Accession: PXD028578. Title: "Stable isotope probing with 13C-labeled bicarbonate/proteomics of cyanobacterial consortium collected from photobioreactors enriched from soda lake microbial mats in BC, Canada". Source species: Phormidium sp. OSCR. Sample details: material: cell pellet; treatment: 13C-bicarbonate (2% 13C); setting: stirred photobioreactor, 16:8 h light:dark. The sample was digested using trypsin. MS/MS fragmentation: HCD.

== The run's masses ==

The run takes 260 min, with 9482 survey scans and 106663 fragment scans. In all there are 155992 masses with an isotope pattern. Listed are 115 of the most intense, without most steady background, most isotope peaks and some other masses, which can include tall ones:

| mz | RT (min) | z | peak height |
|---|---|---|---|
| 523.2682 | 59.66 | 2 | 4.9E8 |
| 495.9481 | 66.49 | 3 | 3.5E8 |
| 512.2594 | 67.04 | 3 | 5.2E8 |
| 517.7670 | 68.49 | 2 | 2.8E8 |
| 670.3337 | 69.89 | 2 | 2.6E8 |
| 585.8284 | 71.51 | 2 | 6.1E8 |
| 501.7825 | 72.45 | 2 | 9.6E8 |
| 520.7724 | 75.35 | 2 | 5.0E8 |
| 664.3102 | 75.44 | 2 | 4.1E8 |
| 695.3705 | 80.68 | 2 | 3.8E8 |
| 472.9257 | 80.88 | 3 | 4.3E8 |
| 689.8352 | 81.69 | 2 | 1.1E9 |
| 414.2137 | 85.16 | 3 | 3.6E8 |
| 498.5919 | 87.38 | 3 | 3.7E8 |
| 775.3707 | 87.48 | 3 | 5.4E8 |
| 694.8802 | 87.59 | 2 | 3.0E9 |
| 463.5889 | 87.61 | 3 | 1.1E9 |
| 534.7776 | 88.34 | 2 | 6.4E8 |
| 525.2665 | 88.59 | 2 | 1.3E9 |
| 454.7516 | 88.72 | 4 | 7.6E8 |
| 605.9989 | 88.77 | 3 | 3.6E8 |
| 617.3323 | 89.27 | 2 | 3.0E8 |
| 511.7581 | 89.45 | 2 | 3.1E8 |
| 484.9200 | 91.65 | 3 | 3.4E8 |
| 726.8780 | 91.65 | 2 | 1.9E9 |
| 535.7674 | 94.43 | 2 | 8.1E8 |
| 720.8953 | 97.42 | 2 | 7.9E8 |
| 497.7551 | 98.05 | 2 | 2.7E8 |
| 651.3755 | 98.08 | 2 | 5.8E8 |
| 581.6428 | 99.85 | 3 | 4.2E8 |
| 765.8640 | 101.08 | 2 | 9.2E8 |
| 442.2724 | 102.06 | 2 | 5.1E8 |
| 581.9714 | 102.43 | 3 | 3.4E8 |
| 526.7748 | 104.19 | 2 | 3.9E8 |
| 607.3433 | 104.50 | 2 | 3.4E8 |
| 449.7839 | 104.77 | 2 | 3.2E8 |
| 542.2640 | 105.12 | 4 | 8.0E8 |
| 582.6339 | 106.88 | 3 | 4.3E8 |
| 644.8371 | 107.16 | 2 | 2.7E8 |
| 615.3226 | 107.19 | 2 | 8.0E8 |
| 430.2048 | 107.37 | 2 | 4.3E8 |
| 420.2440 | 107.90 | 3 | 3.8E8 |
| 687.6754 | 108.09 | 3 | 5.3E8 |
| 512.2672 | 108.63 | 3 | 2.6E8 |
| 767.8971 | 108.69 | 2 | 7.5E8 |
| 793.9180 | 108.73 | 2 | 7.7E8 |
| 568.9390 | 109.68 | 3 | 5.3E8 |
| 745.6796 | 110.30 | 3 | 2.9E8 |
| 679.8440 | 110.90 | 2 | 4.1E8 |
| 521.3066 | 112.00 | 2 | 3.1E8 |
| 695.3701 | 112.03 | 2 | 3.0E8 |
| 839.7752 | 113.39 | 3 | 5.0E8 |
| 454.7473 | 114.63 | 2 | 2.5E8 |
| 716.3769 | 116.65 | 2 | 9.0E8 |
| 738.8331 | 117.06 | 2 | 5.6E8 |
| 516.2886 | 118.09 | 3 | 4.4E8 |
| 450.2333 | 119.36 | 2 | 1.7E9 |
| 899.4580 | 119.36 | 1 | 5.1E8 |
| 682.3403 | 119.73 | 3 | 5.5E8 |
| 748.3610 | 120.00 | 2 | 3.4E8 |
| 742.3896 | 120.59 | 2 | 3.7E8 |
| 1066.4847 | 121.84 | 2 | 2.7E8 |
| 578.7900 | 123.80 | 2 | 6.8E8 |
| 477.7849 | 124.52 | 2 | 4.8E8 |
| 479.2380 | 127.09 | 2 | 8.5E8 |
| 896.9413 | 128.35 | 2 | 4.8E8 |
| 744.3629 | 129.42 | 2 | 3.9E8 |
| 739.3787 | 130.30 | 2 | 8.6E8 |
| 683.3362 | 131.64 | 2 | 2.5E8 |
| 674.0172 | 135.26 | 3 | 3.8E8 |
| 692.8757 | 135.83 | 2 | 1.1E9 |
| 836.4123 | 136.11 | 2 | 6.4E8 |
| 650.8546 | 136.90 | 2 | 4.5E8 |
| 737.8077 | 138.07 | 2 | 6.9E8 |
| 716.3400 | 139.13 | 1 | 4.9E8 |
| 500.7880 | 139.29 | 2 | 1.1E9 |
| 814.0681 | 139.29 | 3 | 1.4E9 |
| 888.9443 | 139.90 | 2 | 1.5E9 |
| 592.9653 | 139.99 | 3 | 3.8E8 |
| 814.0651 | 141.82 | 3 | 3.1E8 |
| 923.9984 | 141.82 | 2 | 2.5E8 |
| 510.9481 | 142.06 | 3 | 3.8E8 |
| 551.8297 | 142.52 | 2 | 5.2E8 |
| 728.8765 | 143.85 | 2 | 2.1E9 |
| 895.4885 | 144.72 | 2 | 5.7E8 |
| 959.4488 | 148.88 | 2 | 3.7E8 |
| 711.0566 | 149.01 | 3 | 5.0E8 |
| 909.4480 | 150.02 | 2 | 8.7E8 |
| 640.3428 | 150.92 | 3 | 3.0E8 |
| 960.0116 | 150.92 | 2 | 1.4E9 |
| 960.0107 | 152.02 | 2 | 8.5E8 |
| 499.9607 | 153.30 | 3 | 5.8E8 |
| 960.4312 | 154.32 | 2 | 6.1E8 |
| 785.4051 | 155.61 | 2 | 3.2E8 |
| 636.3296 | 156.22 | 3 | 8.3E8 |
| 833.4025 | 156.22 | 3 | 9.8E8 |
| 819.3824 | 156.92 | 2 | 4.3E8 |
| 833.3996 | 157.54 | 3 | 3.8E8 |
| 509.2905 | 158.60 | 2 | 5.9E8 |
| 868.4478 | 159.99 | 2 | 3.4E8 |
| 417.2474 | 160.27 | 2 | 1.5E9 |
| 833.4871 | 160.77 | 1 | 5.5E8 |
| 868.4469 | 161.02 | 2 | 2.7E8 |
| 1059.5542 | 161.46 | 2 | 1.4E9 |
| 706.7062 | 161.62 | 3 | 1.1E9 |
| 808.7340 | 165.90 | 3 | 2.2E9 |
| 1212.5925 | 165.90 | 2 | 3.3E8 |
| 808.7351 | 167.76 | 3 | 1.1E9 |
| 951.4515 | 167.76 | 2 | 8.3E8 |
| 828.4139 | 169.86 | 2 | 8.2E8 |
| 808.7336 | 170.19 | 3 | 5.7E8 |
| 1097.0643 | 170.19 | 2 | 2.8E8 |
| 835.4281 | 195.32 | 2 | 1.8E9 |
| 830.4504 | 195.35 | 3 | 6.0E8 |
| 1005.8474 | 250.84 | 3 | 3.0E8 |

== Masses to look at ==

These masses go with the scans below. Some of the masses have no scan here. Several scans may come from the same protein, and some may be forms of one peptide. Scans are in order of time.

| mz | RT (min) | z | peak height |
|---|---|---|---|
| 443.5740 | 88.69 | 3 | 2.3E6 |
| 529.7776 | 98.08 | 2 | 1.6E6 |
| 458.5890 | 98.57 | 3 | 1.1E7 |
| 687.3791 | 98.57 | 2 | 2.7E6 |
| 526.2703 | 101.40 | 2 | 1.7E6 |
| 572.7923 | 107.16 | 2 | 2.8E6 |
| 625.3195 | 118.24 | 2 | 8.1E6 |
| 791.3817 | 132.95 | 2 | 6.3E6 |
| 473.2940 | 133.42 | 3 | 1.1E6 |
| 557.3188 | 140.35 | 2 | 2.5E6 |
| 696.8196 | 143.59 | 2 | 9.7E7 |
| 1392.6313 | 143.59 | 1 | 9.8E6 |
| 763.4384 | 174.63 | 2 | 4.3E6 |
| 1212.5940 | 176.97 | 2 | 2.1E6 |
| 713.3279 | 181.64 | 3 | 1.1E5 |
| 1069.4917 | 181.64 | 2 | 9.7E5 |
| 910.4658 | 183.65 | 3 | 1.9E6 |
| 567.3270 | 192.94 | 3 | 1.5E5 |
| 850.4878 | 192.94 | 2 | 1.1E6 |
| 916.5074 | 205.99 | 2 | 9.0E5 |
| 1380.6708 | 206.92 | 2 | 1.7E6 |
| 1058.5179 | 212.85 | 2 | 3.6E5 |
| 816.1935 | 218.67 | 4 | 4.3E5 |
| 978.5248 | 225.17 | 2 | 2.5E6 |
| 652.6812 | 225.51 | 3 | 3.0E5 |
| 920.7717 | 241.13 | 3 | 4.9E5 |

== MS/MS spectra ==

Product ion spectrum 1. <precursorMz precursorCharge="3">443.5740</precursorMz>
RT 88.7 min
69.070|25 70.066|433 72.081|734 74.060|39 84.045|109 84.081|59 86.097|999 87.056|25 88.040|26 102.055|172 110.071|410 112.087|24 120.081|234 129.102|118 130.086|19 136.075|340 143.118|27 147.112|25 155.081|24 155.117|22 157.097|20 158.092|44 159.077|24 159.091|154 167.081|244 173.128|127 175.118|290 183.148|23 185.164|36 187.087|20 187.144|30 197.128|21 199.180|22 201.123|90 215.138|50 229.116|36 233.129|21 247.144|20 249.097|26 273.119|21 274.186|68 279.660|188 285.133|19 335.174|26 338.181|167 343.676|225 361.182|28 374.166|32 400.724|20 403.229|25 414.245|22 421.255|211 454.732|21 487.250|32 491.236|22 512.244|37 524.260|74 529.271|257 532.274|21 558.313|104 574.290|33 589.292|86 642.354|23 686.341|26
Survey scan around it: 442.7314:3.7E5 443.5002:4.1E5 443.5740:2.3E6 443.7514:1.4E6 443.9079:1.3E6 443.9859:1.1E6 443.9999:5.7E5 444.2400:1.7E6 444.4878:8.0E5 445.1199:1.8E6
Peak assignments: {"Imm-L/I": 86.097, "Imm-V": 72.081, "Imm-H": 110.071, "y1": 175.118, "b5": 529.271, "Imm-F": 120.081, "y3": 421.255, "y4++": 279.660, "Imm-E": 102.055, "Imm-E-H2O": 84.045, "y4": 558.313, "int(DL-CO)": 201.123, "y2": 274.186, "y1-NH3": 158.092, "b5-NH3": 512.244, "int(DL)": 229.116, "Imm-D": 88.040, "y5-H2O++": 335.174, "Imm-R-NH3": 112.087, "b6": 642.354, "b4": 414.245, "b8++": 454.732, "y6++": 400.724, "int(FV)": 247.144, "int(HF)": 285.133}
Interpretation: RIGSDLEHFVR, 99%

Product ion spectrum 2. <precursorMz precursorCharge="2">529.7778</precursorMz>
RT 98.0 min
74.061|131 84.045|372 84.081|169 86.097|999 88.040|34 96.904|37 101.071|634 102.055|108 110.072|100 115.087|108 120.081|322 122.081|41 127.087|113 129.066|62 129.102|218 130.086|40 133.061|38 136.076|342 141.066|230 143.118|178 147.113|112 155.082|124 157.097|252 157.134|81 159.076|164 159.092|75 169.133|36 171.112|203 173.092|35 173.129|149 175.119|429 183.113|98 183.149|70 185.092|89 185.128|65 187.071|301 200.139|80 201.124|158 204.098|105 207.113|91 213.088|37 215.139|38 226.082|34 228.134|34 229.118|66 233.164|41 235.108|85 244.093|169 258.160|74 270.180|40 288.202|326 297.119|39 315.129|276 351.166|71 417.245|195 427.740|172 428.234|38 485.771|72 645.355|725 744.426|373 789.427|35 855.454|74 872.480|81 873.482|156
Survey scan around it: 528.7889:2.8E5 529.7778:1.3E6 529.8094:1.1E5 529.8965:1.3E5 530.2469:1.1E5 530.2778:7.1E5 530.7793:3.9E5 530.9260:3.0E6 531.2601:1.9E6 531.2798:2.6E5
Peak assignments: {"Imm-L/I": 86.097, "y5": 645.355, "Imm-Q": 101.071, "y1": 175.119, "y6": 744.426, "Imm-E-H2O": 84.045, "y2": 288.202, "b2": 187.071, "b3": 315.129, "y3": 417.245, "y7-H2O++": 427.740, "int(DQ)": 244.093, "a2": 159.076, "int(DL-CO)": 201.124, "Imm-E": 102.055, "y7": 872.480, "int(QV-CO)": 200.139, "y7-NH3": 855.454, "int(DL)": 229.118, "b3-H2O": 297.119, "y7-NH3++": 428.234, "Imm-D": 88.040, "int(QV)": 228.134}
Interpretation: ADQVDLEIR, 98%

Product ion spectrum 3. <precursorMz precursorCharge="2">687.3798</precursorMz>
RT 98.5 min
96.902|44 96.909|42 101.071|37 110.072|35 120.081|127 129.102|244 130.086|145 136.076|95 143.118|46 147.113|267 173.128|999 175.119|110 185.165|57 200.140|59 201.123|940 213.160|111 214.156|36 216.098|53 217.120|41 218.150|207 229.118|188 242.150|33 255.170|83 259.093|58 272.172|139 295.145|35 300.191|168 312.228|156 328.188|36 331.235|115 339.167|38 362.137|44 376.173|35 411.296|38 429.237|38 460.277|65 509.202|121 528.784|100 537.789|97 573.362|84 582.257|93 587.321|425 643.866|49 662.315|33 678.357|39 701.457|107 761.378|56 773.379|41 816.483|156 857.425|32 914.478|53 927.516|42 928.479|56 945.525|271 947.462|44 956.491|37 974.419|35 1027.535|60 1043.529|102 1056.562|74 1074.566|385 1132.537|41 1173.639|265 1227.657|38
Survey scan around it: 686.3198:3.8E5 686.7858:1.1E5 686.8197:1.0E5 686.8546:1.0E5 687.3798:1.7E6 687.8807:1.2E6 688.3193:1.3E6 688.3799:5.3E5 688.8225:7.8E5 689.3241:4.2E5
Peak assignments: {"a2": 173.128, "b2": 201.123, "y10++": 587.321, "y9": 1074.566, "y8": 945.525, "y1": 147.113, "y10": 1173.639, "y1-H2O": 129.102, "y2": 218.150, "int(VE)": 229.118, "b3": 300.191, "y7": 816.483, "y1-NH3": 130.086, "y3": 331.235, "int(LV)": 213.160, "y6": 701.457, "b9": 1043.529, "y9-H2O++": 528.784, "y9++": 537.789, "y5": 573.362, "y9-H2O": 1056.562, "y4": 460.277, "y2-H2O": 200.140, "int(EE)": 259.093, "int(LV-CO)": 185.165, "b8": 914.478, "y11++": 643.866, "y8-H2O": 927.516, "b11": 1227.657, "b4": 429.237}
Interpretation: SLVEEDKLELAK, 99%

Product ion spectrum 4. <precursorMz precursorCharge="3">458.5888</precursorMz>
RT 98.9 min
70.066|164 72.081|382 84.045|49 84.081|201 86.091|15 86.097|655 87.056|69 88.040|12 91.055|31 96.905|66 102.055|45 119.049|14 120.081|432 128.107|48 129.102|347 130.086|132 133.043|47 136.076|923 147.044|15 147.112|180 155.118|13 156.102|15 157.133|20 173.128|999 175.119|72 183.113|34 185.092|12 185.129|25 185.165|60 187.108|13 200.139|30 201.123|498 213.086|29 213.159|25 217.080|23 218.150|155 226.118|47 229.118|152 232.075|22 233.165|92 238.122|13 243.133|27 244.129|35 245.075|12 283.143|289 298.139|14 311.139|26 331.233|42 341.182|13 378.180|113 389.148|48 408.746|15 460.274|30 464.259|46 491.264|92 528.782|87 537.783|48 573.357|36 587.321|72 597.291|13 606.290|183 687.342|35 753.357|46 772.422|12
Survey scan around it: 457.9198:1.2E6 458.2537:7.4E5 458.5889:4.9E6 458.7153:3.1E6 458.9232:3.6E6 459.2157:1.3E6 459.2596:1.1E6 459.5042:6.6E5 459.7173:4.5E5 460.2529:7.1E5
Same neutral mass as scan 3, at another charge and at about the same time. Recurring here: that scan's b2, y1, y2, y3, y4, y5, y9++ and y10++.
Peak assignments: {"a2": 173.128, "Imm-L/I": 86.097, "b2": 201.123, "Imm-V": 72.081, "y1-H2O": 129.102, "Imm-K-NH3": 84.081, "y1": 147.112, "y2": 218.150, "int(VE)": 229.118, "y1-NH3": 130.086, "y9-H2O++": 528.782, "y10++": 587.321, "int(LV-CO)": 185.165, "Imm-E-H2O": 84.045, "y9++": 537.783, "y8-H2O++": 464.259, "Imm-E": 102.055, "y3": 331.233, "y5": 573.357, "int(DK)": 244.129, "b2-H2O": 183.113, "y2-H2O": 200.139, "y4": 460.274, "int(LE)": 243.133, "int(LA)": 185.129, "int(LV)": 213.159, "int(ED-CO)": 217.080, "int(LA-CO)": 157.133, "y7++": 408.746, "int(ED)": 245.075, "Imm-D": 88.040}
Interpretation: SLVEEDKLELAK, 99%
Further peaks fit a co-eluting peptide: YFDIC[+57.0215]AK [z=2] - b2 311.139, y3 378.180, y4 491.264, y5 606.290, y6 753.357

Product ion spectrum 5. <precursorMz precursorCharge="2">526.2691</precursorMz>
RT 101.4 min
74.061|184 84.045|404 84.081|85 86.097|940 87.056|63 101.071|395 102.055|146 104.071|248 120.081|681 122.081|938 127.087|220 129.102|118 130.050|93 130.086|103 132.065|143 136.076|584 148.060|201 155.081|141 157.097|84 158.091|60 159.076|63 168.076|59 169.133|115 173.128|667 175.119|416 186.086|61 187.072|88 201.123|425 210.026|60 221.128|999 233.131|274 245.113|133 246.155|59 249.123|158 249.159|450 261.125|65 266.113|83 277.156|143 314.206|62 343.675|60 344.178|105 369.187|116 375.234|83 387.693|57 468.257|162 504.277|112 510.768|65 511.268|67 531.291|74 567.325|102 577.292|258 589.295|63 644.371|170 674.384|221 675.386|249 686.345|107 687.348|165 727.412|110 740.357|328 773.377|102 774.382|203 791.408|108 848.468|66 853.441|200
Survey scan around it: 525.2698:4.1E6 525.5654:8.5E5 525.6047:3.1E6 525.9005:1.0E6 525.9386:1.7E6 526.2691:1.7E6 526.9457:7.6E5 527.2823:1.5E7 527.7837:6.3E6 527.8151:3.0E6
Peak assignments: {"Imm-L/I": 86.097, "y1": 175.119, "Imm-E-H2O": 84.045, "a2": 233.131, "y6-NH3": 774.382, "y5": 644.371, "Imm-E": 102.055, "y6-CH4SO": 727.412, "y6": 791.408, "y4": 531.291, "b2": 261.125, "Imm-N": 87.056, "y1-NH3": 158.091, "y6-NH3++": 387.693}
Interpretation: M[+15.9949]IM[+15.9949]LELNR, 98%

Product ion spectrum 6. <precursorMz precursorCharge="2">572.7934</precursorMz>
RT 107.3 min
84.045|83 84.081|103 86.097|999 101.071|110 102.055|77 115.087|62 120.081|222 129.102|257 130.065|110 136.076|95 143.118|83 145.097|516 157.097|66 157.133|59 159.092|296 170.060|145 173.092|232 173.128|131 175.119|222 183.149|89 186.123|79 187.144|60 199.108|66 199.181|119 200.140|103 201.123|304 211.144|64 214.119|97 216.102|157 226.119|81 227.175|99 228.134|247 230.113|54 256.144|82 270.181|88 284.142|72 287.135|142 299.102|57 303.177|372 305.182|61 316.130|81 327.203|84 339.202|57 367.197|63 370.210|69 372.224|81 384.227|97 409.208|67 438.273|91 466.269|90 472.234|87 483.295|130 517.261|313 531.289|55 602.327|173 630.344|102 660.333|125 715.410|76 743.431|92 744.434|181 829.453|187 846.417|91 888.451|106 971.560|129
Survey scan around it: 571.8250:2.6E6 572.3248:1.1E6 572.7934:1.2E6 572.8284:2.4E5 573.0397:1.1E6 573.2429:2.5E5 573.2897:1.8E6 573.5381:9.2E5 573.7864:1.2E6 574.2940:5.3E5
Peak assignments: {"Imm-L/I": 86.097, "y2": 303.177, "Imm-W": 159.092, "y1": 175.119, "y7": 829.453, "y5": 602.327, "Imm-Q": 101.071, "Imm-E-H2O": 84.045, "b2": 316.130, "Imm-E": 102.055, "y6": 715.410, "y4": 531.289}
Interpretation: WENLALDQR, 99%

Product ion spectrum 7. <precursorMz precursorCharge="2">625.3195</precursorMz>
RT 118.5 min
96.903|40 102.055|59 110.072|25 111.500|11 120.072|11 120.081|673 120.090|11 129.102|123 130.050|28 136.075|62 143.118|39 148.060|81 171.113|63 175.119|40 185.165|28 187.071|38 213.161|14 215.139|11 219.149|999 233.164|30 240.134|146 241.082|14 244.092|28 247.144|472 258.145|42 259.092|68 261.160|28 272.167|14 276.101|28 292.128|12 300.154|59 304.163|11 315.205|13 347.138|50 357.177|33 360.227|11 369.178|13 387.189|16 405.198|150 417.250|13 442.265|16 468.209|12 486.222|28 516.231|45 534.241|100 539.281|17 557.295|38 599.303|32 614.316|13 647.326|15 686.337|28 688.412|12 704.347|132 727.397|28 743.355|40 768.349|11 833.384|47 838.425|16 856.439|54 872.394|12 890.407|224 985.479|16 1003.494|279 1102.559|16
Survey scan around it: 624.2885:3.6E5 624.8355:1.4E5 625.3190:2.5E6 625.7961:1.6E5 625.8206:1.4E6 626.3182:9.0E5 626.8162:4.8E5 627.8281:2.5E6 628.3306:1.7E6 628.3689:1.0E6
Peak assignments: {"a2": 219.149, "Imm-F": 120.081, "b2": 247.144, "y9": 1003.494, "y8": 890.407, "y3": 405.198, "int(EK-H2O)": 240.134, "y6": 704.347, "y4": 534.241, "y1": 148.060, "y2-H2O": 259.092, "int(LG)": 171.113, "int(LGE)": 300.154, "Imm-E": 102.055, "y7": 833.384, "y4-H2O": 516.231, "int(EK)": 258.145, "int(LG-CO)": 143.118, "int(GE)": 187.071, "int(LGEG)": 357.177, "y6-H2O": 686.337, "y1-H2O": 130.050, "int(VL-CO)": 185.165, "int(GEG)": 244.092, "y9-H2O": 985.479, "y3-H2O": 387.189, "y5": 647.326, "int(VL)": 213.161, "b4": 417.250, "y8-H2O": 872.394, "b3": 360.227}
Interpretation: FVLGEGIEKEE, 99%
Source protein: Elongation factor Ts (tsf, A0A1U7J4I9, Phormidium tenue)

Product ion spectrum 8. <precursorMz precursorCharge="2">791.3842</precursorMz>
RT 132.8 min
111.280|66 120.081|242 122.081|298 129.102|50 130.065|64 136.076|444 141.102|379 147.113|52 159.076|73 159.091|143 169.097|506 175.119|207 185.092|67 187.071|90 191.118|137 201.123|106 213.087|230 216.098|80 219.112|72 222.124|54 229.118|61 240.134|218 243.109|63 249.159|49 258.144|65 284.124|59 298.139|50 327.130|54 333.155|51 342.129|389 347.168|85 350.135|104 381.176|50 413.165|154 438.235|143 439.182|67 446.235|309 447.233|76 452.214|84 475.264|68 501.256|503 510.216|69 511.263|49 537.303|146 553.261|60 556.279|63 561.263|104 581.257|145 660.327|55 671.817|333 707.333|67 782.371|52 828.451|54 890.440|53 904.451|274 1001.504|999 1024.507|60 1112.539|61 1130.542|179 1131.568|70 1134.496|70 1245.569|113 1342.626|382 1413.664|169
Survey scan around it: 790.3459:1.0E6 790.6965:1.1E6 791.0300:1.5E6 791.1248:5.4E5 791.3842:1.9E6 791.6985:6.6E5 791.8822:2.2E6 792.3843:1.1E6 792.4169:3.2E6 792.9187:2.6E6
Peak assignments: {"y9": 1001.504, "b2": 169.097, "y9++": 501.256, "int(PDE)": 342.129, "y12": 1342.626, "a2": 141.102, "y12++": 671.817, "y4": 446.235, "y8": 904.451, "Imm-F": 120.081, "int(PD)": 213.087, "b3": 240.134, "y1": 175.119, "y10": 1130.542, "y13": 1413.664, "int(APDE)": 413.165, "b6": 581.257, "y11": 1245.569, "y5": 561.263, "y3": 347.168, "b5": 452.214, "int(PAPDE)": 510.216, "y13++": 707.333, "int(PD-CO)": 185.092, "int(PDEP)": 439.182, "int(PPFVD)": 556.279, "y10-H2O": 1112.539, "a6": 553.261, "int(APD)": 284.124, "y6": 660.327, "b3-H2O": 222.124, "prec-H2O++": 782.371, "int(PAPD)": 381.176}
Interpretation: APAPDEPPFVDVGDR, 99%

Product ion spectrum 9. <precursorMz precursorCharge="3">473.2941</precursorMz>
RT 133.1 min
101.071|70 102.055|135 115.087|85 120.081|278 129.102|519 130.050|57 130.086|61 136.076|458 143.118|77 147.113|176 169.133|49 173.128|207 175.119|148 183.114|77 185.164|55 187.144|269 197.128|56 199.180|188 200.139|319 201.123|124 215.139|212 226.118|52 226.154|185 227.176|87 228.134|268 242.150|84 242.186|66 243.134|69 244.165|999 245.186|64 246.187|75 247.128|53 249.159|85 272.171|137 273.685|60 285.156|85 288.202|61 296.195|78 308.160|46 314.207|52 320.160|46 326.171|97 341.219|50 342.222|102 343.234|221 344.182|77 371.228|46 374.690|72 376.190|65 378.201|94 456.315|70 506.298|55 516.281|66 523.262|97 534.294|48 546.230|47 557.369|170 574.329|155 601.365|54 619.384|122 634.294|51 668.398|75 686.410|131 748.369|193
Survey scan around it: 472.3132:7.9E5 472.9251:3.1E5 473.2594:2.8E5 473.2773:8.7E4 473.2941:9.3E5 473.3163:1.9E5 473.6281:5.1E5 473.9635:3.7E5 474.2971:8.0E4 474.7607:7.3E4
Peak assignments: {"y2": 244.165, "y1-H2O": 129.102, "Imm-Y": 136.076, "b3": 343.234, "y2-H2O": 226.154, "y1": 147.113, "y5": 557.369, "Imm-E": 102.055, "y6": 686.410, "b5": 619.384, "int(LET-H2O)": 326.171, "int(TLY)": 378.201, "int(TIV-H2O)": 296.195, "int(LET)": 344.182, "y6-H2O": 668.398, "b4": 456.315, "b2": 242.186, "y1-NH3": 130.086, "int(KTLY)": 506.298, "b5-H2O": 601.365, "int(TIV)": 314.207}
Interpretation: LKTLYLETIVPK, 99%

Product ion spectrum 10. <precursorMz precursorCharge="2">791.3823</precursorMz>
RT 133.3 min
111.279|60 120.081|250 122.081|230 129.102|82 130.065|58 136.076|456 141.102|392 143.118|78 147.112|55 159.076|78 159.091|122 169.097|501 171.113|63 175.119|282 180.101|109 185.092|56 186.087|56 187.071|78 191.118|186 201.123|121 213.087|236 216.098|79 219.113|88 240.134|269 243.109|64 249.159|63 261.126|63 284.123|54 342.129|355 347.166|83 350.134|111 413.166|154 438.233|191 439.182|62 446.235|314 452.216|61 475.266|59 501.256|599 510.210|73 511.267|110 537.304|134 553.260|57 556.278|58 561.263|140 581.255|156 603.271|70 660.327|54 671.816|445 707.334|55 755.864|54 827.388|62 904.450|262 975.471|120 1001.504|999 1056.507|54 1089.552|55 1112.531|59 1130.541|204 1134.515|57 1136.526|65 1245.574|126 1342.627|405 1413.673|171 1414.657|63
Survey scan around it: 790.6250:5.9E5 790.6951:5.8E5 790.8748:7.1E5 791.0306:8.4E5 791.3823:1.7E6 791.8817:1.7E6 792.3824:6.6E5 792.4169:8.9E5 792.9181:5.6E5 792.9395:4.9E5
The same precursor as scan 8. Recurring here: scan 8's y9, y9++, y10, y11, y12, y12++, y13 and y13++.
Peak assignments: {"y9": 1001.504, "y9++": 501.256, "b2": 169.097, "y12++": 671.816, "y12": 1342.627, "a2": 141.102, "int(PDE)": 342.129, "y4": 446.235, "y1": 175.119, "b3": 240.134, "y8": 904.450, "Imm-F": 120.081, "int(PD)": 213.087, "y10": 1130.541, "y13": 1413.673, "b6": 581.255, "int(APDE)": 413.166, "y5": 561.263, "y11": 1245.574, "y3": 347.166, "b11": 1136.526, "int(PDEP)": 439.182, "b5": 452.216, "y10-H2O": 1112.531, "int(PPFVD)": 556.278, "a6": 553.260, "int(PD-CO)": 185.092, "y13++": 707.334, "y6": 660.327, "int(APD)": 284.123, "y14++": 755.864}
Interpretation: APAPDEPPFVDVGDR, 99%

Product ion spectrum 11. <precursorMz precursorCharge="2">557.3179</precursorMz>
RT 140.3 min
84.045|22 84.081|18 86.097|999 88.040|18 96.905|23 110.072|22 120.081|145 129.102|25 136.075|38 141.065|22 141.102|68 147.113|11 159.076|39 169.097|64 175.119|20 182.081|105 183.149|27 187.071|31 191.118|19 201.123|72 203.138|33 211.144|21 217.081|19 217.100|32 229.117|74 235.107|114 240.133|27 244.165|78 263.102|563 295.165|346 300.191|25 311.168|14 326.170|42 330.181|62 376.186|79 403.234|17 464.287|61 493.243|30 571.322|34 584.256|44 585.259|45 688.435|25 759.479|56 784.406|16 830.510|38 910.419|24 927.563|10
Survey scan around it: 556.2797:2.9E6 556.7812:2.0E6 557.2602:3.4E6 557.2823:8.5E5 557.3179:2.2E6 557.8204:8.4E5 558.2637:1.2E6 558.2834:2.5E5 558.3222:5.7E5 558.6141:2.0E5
Peak assignments: {"Imm-L/I": 86.097, "Imm-F": 120.081, "y2": 244.165, "int(PA-CO)": 141.102, "int(PA)": 169.097, "y9++": 464.287, "y7": 759.479, "a2": 159.076, "y8": 830.510, "int(PAAALF)": 571.322, "b2": 187.071, "int(PAA)": 240.133, "int(LP-CO)": 183.149, "y1-H2O": 129.102, "y6": 688.435, "Imm-E-H2O": 84.045, "int(LP)": 211.144, "Imm-K-NH3": 84.081, "int(AALF)": 403.234, "int(PAAA)": 311.168, "y1": 147.113, "y9": 927.563}
Interpretation: GEPAAALFLPK, 99%

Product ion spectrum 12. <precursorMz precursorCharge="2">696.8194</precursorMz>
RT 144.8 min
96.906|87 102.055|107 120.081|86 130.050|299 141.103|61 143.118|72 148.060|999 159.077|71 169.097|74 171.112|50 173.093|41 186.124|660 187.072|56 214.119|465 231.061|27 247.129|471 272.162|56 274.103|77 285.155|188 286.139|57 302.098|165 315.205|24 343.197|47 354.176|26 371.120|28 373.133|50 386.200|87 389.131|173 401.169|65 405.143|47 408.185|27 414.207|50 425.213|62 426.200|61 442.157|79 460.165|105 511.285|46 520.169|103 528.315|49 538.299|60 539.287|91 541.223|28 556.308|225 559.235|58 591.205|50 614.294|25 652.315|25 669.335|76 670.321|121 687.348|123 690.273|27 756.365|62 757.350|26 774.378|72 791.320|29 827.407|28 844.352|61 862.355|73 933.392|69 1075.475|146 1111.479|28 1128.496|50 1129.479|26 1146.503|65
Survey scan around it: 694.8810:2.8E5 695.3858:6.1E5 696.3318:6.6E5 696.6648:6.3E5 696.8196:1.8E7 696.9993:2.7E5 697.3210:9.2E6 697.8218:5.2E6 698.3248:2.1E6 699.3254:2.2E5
Peak assignments: {"y1": 148.060, "a2": 186.124, "y2": 247.129, "b2": 214.119, "y1-H2O": 130.050, "b6": 556.308, "b3": 285.155, "int(SADD)": 389.131, "int(ADD)": 302.098, "b11": 1075.475, "b7": 687.348, "b7-NH3": 670.321, "Imm-E": 102.055, "b6-NH3": 539.287, "b4": 386.200, "int(SAD)": 274.103, "b7-H2O": 669.335, "b8": 774.378, "int(VA-CO)": 143.118, "int(TG)": 159.077, "int(DDAV)": 401.169, "b12": 1146.503, "b5-H2O": 425.213, "b8-H2O": 756.365, "b5-NH3": 426.200, "b6-H2O": 538.299, "int(DAV)": 286.139, "int(AD)": 187.072, "int(VAT)": 272.162, "int(ADDA)": 373.133, "int(VA)": 171.112, "b12-H2O": 1128.496, "a6": 528.315, "int(ATGL)": 343.197, "int(MSAD)": 405.143, "int(AT)": 173.093, "b9-H2O": 827.407, "int(DD)": 231.061, "b12-NH3": 1129.479, "b8-NH3": 757.350}
Interpretation: NVATGLMSADDAVE, 99%

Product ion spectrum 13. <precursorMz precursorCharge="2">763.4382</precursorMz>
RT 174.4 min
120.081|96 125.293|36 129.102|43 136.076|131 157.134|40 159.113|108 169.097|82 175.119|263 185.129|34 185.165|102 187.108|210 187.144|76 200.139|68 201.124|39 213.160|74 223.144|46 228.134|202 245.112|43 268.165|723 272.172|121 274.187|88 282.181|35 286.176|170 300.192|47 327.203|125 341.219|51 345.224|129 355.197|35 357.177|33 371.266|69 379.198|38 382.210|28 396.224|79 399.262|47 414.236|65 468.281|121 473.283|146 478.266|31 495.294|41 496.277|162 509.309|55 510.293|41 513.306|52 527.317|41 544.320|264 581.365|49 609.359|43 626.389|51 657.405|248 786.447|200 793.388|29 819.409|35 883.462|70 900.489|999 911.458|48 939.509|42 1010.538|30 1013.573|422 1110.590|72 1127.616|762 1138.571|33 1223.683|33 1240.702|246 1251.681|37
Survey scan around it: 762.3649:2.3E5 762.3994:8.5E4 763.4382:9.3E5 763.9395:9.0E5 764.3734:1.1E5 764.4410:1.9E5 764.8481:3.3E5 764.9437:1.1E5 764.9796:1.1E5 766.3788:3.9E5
Peak assignments: {"y8": 900.489, "y10": 1127.616, "b3-H2O": 268.165, "y9": 1013.573, "y5": 544.320, "y1": 175.119, "y6": 657.405, "y11": 1240.702, "b2": 187.108, "int(LN)": 228.134, "y7": 786.447, "b3": 286.176, "b5-NH3": 496.277, "y4": 473.283, "y3": 345.224, "int(VLN)": 327.203, "a2": 159.113, "int(VL-CO)": 185.165, "y2": 274.187, "b2-H2O": 169.097, "int(VL)": 213.160, "y10-NH3": 1110.590, "y8-NH3": 883.462, "a4": 371.266, "int(LN-CO)": 200.139, "int(SVLN)": 414.236, "b5": 513.306, "b6": 626.389, "int(LNI)": 341.219, "int(SVL)": 300.192, "b4": 399.262, "b6-NH3": 609.359, "b5-H2O": 495.294, "int(LA-CO)": 157.134, "int(SVL-H2O)": 282.181, "int(LA)": 185.129, "y11-NH3": 1223.683, "int(INE)": 357.177}
Interpretation: VSVLNINELAQAVR, 99%

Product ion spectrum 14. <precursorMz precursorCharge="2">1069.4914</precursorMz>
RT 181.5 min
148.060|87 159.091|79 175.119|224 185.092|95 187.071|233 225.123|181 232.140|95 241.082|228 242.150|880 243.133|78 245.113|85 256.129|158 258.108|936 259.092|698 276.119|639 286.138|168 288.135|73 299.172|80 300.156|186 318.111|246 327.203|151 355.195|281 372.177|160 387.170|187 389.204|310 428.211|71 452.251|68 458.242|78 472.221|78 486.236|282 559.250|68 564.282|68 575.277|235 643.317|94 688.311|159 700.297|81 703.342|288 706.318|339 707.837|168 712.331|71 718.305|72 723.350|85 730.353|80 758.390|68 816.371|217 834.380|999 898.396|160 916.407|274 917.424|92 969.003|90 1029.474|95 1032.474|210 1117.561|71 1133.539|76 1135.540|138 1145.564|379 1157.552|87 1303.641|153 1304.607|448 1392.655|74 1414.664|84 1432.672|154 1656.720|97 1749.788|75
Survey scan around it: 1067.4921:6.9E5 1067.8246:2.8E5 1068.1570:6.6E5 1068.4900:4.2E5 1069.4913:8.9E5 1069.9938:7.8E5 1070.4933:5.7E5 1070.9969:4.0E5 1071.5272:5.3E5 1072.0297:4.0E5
Peak assignments: {"b8": 834.380, "y2-H2O": 258.108, "int(LQ)": 242.150, "y2-NH3": 259.092, "y2": 276.119, "y12": 1304.607, "b11": 1145.564, "b7": 706.318, "y3": 389.204, "b5": 486.236, "int(PSAV)": 355.195, "int(EMG)": 318.111, "y5": 575.277, "int(GE)": 187.071, "b8-H2O": 816.371, "b10": 1032.474, "b4": 387.170, "int(GEL)": 300.156, "int(EL-H2O)": 225.123, "y3-NH3": 372.177, "b7-H2O": 688.311, "int(PSA)": 256.129, "b14": 1432.672, "b13": 1303.641, "int(PS)": 185.092, "y1": 148.060, "b14-H2O": 1414.664, "a5": 458.242, "int(EL)": 243.133, "b17": 1749.788, "a3": 288.135, "int(GELQ)": 428.211}
Interpretation: MPSAVGYQPTLGTEMGELQE, 99%

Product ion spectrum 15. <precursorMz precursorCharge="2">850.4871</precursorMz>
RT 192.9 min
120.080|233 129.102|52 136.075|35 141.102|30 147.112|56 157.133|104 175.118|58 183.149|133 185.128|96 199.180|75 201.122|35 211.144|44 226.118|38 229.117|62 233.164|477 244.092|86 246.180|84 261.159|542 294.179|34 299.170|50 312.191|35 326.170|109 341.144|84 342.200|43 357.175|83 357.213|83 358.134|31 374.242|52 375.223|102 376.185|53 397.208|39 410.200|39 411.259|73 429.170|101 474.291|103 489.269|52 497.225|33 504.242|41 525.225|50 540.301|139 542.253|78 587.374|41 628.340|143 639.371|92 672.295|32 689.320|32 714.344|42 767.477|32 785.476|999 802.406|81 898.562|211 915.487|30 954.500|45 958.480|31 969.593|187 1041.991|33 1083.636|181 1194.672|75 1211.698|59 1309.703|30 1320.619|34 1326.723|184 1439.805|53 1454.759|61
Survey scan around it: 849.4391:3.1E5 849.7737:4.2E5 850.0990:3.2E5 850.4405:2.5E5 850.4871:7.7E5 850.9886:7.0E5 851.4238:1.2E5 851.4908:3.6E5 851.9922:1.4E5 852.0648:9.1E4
Peak assignments: {"y7": 785.476, "b2": 261.159, "a2": 233.164, "Imm-F": 120.080, "y8": 898.562, "y9": 969.593, "y12": 1326.723, "y10": 1083.636, "int(PTLVE)": 540.301, "int(IP-CO)": 183.149, "int(AI-CO)": 157.133, "y4": 474.291, "y3": 375.223, "int(DQNA)": 429.170, "int(AI)": 185.128, "int(PTLVEV)": 639.371, "int(DQ)": 244.092, "y2": 246.180, "y3-H2O": 357.213, "int(IDQ)": 357.175, "b7": 802.406, "y11-NH3": 1194.672, "int(PTLV)": 411.259, "int(ID)": 229.117, "y11": 1211.698, "y1": 147.112, "y13": 1439.805, "int(FID)": 376.185, "b4": 489.269, "b3": 374.242, "y1-H2O": 129.102, "int(NAI)": 299.170, "int(IP)": 211.144, "int(LVE)": 342.200, "b6-NH3": 714.344, "int(FIDQ)": 504.242, "y5": 587.374, "int(IPT)": 312.191, "int(ID-CO)": 201.122, "int(IPT-H2O)": 294.179, "int(DQN)": 358.134, "y12-NH3": 1309.703, "b8": 915.487}
Interpretation: LFIDQNAIPTLVEVK, 99%

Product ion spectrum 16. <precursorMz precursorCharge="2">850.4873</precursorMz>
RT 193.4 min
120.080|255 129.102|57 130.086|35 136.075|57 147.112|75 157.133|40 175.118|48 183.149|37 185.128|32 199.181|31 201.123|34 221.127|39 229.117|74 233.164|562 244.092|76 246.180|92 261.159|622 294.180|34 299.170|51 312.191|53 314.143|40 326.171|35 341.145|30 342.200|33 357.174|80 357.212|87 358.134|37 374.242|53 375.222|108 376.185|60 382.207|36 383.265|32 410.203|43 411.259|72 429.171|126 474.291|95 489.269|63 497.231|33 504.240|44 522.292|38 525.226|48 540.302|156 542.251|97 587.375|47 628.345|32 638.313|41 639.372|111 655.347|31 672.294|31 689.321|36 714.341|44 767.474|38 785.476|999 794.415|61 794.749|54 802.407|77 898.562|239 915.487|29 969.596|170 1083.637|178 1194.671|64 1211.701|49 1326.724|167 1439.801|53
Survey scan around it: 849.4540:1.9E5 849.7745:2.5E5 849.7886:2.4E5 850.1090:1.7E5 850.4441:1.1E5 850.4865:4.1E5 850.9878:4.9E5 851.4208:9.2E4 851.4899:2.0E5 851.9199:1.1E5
Same precursor as scan 15. Shared peaks include that scan's y5, y7, y8, y9, y10, y11, y12 and y13.
Peak assignments: {"y7": 785.476, "b2": 261.159, "a2": 233.164, "Imm-F": 120.080, "y8": 898.562, "y10": 1083.637, "y9": 969.596, "y12": 1326.724, "int(PTLVE)": 540.302, "int(DQNA)": 429.171, "int(PTLVEV)": 639.372, "y3": 375.222, "y4": 474.291, "y2": 246.180, "y3-H2O": 357.212, "int(IDQ)": 357.174, "b7": 802.407, "int(DQ)": 244.092, "y1": 147.112, "int(ID)": 229.117, "int(PTLV)": 411.259, "y11-NH3": 1194.671, "b4": 489.269, "int(FID)": 376.185, "y1-H2O": 129.102, "int(IPT)": 312.191, "y13": 1439.801, "b3": 374.242, "int(NAI)": 299.170, "y11": 1211.701, "y5": 587.375, "int(FIDQ)": 504.240, "b6-NH3": 714.341, "int(AI-CO)": 157.133, "int(QNA)": 314.143, "int(DQN)": 358.134, "y1-NH3": 130.086, "int(ID-CO)": 201.123, "int(IPT-H2O)": 294.180, "int(LVE)": 342.200, "int(AI)": 185.128, "y12-NH3++": 655.347, "b8": 915.487}
Interpretation: LFIDQNAIPTLVEVK, 99%

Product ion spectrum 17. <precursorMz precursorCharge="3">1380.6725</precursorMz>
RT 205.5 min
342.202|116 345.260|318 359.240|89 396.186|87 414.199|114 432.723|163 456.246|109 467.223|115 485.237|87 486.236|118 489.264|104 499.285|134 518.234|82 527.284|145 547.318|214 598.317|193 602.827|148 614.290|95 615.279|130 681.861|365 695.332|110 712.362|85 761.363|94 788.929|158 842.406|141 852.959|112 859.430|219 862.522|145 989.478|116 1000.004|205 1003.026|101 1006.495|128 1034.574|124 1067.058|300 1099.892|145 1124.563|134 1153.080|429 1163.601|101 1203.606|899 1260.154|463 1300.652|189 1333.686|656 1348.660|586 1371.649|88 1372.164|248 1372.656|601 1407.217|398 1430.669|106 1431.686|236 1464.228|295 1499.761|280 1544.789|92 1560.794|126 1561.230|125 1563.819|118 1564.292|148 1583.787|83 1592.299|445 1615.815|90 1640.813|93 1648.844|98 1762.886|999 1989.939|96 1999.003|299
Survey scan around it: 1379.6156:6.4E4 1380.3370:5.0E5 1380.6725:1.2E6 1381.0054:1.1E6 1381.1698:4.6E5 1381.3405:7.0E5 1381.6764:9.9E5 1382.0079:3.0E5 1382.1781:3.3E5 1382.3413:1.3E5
Peak assignments: none
Interpretation: no reliable match

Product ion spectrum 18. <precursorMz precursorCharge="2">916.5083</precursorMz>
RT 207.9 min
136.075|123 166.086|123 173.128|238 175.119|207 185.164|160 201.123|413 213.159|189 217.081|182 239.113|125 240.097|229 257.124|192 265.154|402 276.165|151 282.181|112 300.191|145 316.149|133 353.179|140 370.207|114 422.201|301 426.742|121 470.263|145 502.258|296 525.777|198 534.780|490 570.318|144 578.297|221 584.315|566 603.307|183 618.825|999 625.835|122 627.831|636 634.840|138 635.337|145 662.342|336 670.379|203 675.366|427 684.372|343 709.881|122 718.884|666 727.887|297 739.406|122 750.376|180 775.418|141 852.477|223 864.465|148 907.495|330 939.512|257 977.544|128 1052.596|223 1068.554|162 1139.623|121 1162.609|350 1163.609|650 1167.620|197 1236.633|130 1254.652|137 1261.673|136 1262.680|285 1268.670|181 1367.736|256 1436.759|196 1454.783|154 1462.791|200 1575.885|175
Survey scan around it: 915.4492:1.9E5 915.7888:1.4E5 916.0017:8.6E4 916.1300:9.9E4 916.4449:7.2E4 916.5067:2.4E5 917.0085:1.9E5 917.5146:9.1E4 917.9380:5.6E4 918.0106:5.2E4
Peak assignments: none
Interpretation: no confident match

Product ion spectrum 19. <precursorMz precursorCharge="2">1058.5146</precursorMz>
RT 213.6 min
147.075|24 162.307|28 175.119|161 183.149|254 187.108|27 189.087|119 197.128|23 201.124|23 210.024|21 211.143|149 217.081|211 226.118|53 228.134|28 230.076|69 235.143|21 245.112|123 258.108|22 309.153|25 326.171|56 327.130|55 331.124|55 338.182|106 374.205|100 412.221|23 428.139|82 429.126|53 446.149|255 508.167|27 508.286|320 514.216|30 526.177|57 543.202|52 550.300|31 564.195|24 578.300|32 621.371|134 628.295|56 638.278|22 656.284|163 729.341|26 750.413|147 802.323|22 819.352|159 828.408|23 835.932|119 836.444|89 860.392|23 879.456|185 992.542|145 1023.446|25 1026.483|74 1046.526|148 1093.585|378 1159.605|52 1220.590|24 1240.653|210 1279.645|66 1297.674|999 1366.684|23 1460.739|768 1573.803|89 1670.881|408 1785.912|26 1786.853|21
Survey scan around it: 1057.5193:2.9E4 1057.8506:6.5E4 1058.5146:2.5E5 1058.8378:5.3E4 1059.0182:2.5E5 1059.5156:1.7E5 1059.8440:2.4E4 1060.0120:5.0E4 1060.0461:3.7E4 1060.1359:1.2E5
Peak assignments: {"y11": 1297.674, "y12": 1460.739, "y14": 1670.881, "y9": 1093.585, "y4": 508.286, "b4": 446.149, "int(PI-CO)": 183.149, "b2": 217.081, "y10": 1240.653, "y7": 879.456, "b6": 656.284, "y1": 175.119, "b7": 819.352, "int(PI)": 211.143, "y6": 750.413, "y8": 992.542, "y5": 621.371, "a2": 189.087, "y14++": 835.932, "y2": 338.182, "int(PIY)": 374.205, "b4-H2O": 428.139, "int(ND)": 230.076, "b5-NH3": 526.177, "int(DPI)": 326.171, "a6": 628.295, "int(NDP)": 327.130, "b3": 331.124, "b4-NH3": 429.126, "b5": 543.202, "int(PIYGF)": 578.300, "y15": 1785.912, "b9": 1023.446, "b7-NH3": 802.323, "b6-H2O": 638.278}
Interpretation: SENDPIYGFTLEEIGLYR, 99%

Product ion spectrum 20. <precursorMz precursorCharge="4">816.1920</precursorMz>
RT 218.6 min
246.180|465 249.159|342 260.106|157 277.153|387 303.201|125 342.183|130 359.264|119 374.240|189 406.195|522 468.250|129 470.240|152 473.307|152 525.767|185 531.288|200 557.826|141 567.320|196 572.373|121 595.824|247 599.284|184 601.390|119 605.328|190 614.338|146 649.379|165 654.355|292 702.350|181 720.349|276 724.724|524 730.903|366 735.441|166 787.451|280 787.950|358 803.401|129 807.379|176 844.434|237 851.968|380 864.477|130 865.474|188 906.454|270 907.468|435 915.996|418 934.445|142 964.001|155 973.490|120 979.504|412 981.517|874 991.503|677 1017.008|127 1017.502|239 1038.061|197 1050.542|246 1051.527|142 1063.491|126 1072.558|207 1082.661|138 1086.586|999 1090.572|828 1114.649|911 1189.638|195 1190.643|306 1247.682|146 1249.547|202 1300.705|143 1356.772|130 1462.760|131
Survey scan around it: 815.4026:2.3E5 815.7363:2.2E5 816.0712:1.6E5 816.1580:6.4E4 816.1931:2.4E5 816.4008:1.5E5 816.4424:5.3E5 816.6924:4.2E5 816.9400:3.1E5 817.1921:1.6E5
Peak assignments: none
Interpretation: unidentified

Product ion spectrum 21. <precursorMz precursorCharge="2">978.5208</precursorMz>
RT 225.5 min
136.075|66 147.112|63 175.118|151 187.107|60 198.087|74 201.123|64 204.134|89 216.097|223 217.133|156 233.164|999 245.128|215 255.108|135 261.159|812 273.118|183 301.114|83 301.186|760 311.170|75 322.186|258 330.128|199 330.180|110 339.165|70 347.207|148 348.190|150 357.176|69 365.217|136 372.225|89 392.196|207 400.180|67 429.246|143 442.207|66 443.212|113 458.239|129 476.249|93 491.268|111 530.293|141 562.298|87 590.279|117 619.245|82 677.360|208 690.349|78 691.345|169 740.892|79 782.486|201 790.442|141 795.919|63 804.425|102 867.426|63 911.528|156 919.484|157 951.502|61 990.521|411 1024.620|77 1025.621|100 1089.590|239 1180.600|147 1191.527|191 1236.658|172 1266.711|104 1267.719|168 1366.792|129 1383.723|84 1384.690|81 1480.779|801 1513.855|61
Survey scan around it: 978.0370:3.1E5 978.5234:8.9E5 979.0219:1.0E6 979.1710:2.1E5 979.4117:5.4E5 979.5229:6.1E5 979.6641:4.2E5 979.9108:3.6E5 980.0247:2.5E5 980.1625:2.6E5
Peak assignments: {"a2": 233.164, "b2": 261.159, "y14": 1480.779, "y3": 301.186, "y10": 990.521, "y11": 1089.590, "int(SQ)": 216.097, "int(PF)": 245.128, "y7": 677.360, "int(PFF)": 392.196, "y12": 1236.658, "int(PFFVAE)": 691.345, "y9": 919.484, "int(PF-CO)": 217.133, "b3": 348.190, "y5": 429.246, "y8": 790.442, "y6": 530.293, "b4-H2O": 458.239, "b3-H2O": 330.180, "b4": 476.249, "y4": 372.225, "y2": 204.134, "int(PFFVA)": 562.298, "y13": 1383.723, "y14++": 740.892, "int(SQ-H2O)": 198.087, "int(LS)": 201.123, "y1": 147.112, "y15-H2O++": 795.919, "y2-NH3": 187.107}
Interpretation: FLSQPFFVAEIFTGAPGK, 99%
Further peaks fit a co-eluting peptide: DVDLFVNQIEPALNVIR [z=2] - y1 175.118, b3 330.128, b4 443.212, b5 590.279, y7 782.486, y8 911.528, y11 1266.711

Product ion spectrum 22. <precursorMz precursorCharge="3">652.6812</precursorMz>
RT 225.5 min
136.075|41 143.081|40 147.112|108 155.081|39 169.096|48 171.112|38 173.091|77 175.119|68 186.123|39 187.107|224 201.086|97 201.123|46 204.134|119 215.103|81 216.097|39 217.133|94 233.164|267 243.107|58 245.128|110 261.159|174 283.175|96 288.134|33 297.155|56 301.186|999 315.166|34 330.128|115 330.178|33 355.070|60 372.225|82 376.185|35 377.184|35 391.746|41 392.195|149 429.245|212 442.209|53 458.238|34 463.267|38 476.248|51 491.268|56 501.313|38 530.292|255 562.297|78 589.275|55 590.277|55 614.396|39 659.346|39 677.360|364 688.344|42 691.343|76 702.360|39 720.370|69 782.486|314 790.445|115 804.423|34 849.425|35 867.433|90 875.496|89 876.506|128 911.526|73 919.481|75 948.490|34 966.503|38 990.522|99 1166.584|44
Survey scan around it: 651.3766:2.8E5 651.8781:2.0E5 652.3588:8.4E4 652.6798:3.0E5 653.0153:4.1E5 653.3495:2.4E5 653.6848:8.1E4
Same neutral mass as scan 21, in a different charge state and at about the same time. The peaks in common include scan 21's y3, y4, y5, y6, y7, y8, y9 and y10.
Peak assignments: {"y3": 301.186, "y7": 677.360, "a2": 233.164, "y6": 530.292, "y2-NH3": 187.107, "y5": 429.245, "b2": 261.159, "int(PFF)": 392.195, "y2": 204.134, "y8": 790.445, "int(PF)": 245.128, "y1": 147.112, "y10": 990.522, "int(AE)": 201.086, "y3-H2O": 283.175, "int(PF-CO)": 217.133, "b7": 867.433, "y4": 372.225, "int(PFFVA)": 562.297, "int(AE-CO)": 173.091, "int(PFFVAE)": 691.343, "y9": 919.481, "b6": 720.370, "b4": 476.248, "int(AP)": 169.096, "int(LS)": 201.123, "b10": 1166.584, "int(PG)": 155.081, "y7-H2O": 659.346, "int(SQ)": 216.097, "y2-H2O": 186.123, "b6-H2O": 702.360, "int(VA)": 171.112, "b8": 966.503, "int(FTGA)": 377.184, "b7-H2O": 849.425, "b4-H2O": 458.238, "b8-H2O": 948.490, "b3-H2O": 330.178}
Interpretation: FLSQPFFVAEIFTGAPGK, 99%
Further peaks fit a co-eluting peptide: DVDLFVNQIEPALNVIR [z=3] - y1 175.119, b2 215.103, b3 330.128, y4 501.313, b5 590.277, y5 614.396, y7 782.486, y8 911.526

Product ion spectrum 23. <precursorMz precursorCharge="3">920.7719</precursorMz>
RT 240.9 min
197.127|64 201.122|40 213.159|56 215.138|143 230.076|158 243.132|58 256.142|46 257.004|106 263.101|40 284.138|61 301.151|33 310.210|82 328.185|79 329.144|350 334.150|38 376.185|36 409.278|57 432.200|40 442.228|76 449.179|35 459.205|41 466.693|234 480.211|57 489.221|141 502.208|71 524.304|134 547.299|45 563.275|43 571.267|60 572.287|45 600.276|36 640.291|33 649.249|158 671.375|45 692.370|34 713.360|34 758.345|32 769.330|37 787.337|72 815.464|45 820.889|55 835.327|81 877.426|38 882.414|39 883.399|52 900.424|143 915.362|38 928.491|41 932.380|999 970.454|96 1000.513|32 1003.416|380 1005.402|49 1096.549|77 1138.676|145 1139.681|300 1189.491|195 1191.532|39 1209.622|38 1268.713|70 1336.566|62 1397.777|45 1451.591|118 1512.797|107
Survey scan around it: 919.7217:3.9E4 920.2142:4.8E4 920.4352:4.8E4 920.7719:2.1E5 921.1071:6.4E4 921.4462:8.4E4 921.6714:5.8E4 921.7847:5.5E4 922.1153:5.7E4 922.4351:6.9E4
Peak assignments: {"y7": 932.380, "y8": 1003.416, "b3": 329.144, "y7++": 466.693, "y9": 1189.491, "b2": 230.076, "y5": 649.249, "int(LE-CO)": 215.138, "b8": 900.424, "y4": 489.221, "int(PVLVD)": 524.304, "y11": 1451.591, "int(LPV)": 310.210, "y6": 835.327, "int(DVL)": 328.185, "b10": 1096.549, "b4": 442.228, "b7": 787.337, "y8++": 502.208, "int(PV)": 197.127, "y10": 1336.566, "int(PW)": 284.138, "b5": 571.267, "int(LE)": 243.132, "int(PVLV)": 409.278, "int(VL)": 213.159, "b8-NH3": 883.399, "int(PW-CO)": 256.142, "int(PVLVDF)": 671.375, "int(LESE)": 459.205, "y3": 432.200, "int(DF)": 263.101, "b8-H2O": 882.414, "b11": 1209.622, "y7-NH3": 915.362, "int(FW)": 334.150, "b7-H2O": 769.330, "int(DFW)": 449.179, "a3": 301.151, "b6-H2O": 640.291}
Interpretation: NDVLESELPVLVDFWAPWC[+57.0215]GPC[+57.0215]R selected as M+1, 99%

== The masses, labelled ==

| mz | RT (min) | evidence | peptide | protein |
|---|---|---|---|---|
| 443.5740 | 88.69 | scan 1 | RIGSDLEHFVR | - |
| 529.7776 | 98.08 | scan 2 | ADQVDLEIR | - |
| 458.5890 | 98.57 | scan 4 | SLVEEDKLELAK | - |
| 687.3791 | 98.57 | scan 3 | SLVEEDKLELAK | - |
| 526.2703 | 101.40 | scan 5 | M[+15.9949]IM[+15.9949]LELNR | - |
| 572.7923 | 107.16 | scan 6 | WENLALDQR | - |
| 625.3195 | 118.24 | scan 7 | FVLGEGIEKEE | tsf |
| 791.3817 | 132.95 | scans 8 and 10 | APAPDEPPFVDVGDR | - |
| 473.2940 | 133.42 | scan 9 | LKTLYLETIVPK | - |
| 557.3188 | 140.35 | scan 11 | GEPAAALFLPK | - |
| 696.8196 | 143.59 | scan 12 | NVATGLMSADDAVE | - |
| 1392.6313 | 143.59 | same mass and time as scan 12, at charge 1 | NVATGLMSADDAVE | - |
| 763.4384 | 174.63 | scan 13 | VSVLNINELAQAVR | - |
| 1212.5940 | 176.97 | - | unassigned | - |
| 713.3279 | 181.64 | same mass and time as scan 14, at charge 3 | MPSAVGYQPTLGTEMGELQE | - |
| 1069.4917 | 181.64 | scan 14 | MPSAVGYQPTLGTEMGELQE | - |
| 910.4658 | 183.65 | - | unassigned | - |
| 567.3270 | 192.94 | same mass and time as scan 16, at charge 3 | LFIDQNAIPTLVEVK | - |
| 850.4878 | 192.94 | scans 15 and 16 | LFIDQNAIPTLVEVK | - |
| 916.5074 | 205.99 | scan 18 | unassigned | - |
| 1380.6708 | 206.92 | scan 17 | unassigned | - |
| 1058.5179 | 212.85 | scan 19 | SENDPIYGFTLEEIGLYR | - |
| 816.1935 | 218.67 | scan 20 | unassigned | - |
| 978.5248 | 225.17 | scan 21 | FLSQPFFVAEIFTGAPGK | - |
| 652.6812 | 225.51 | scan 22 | FLSQPFFVAEIFTGAPGK | - |
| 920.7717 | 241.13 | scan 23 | NDVLESELPVLVDFWAPWC[+57.0215]GPC[+57.0215]R selected as M+1 | - |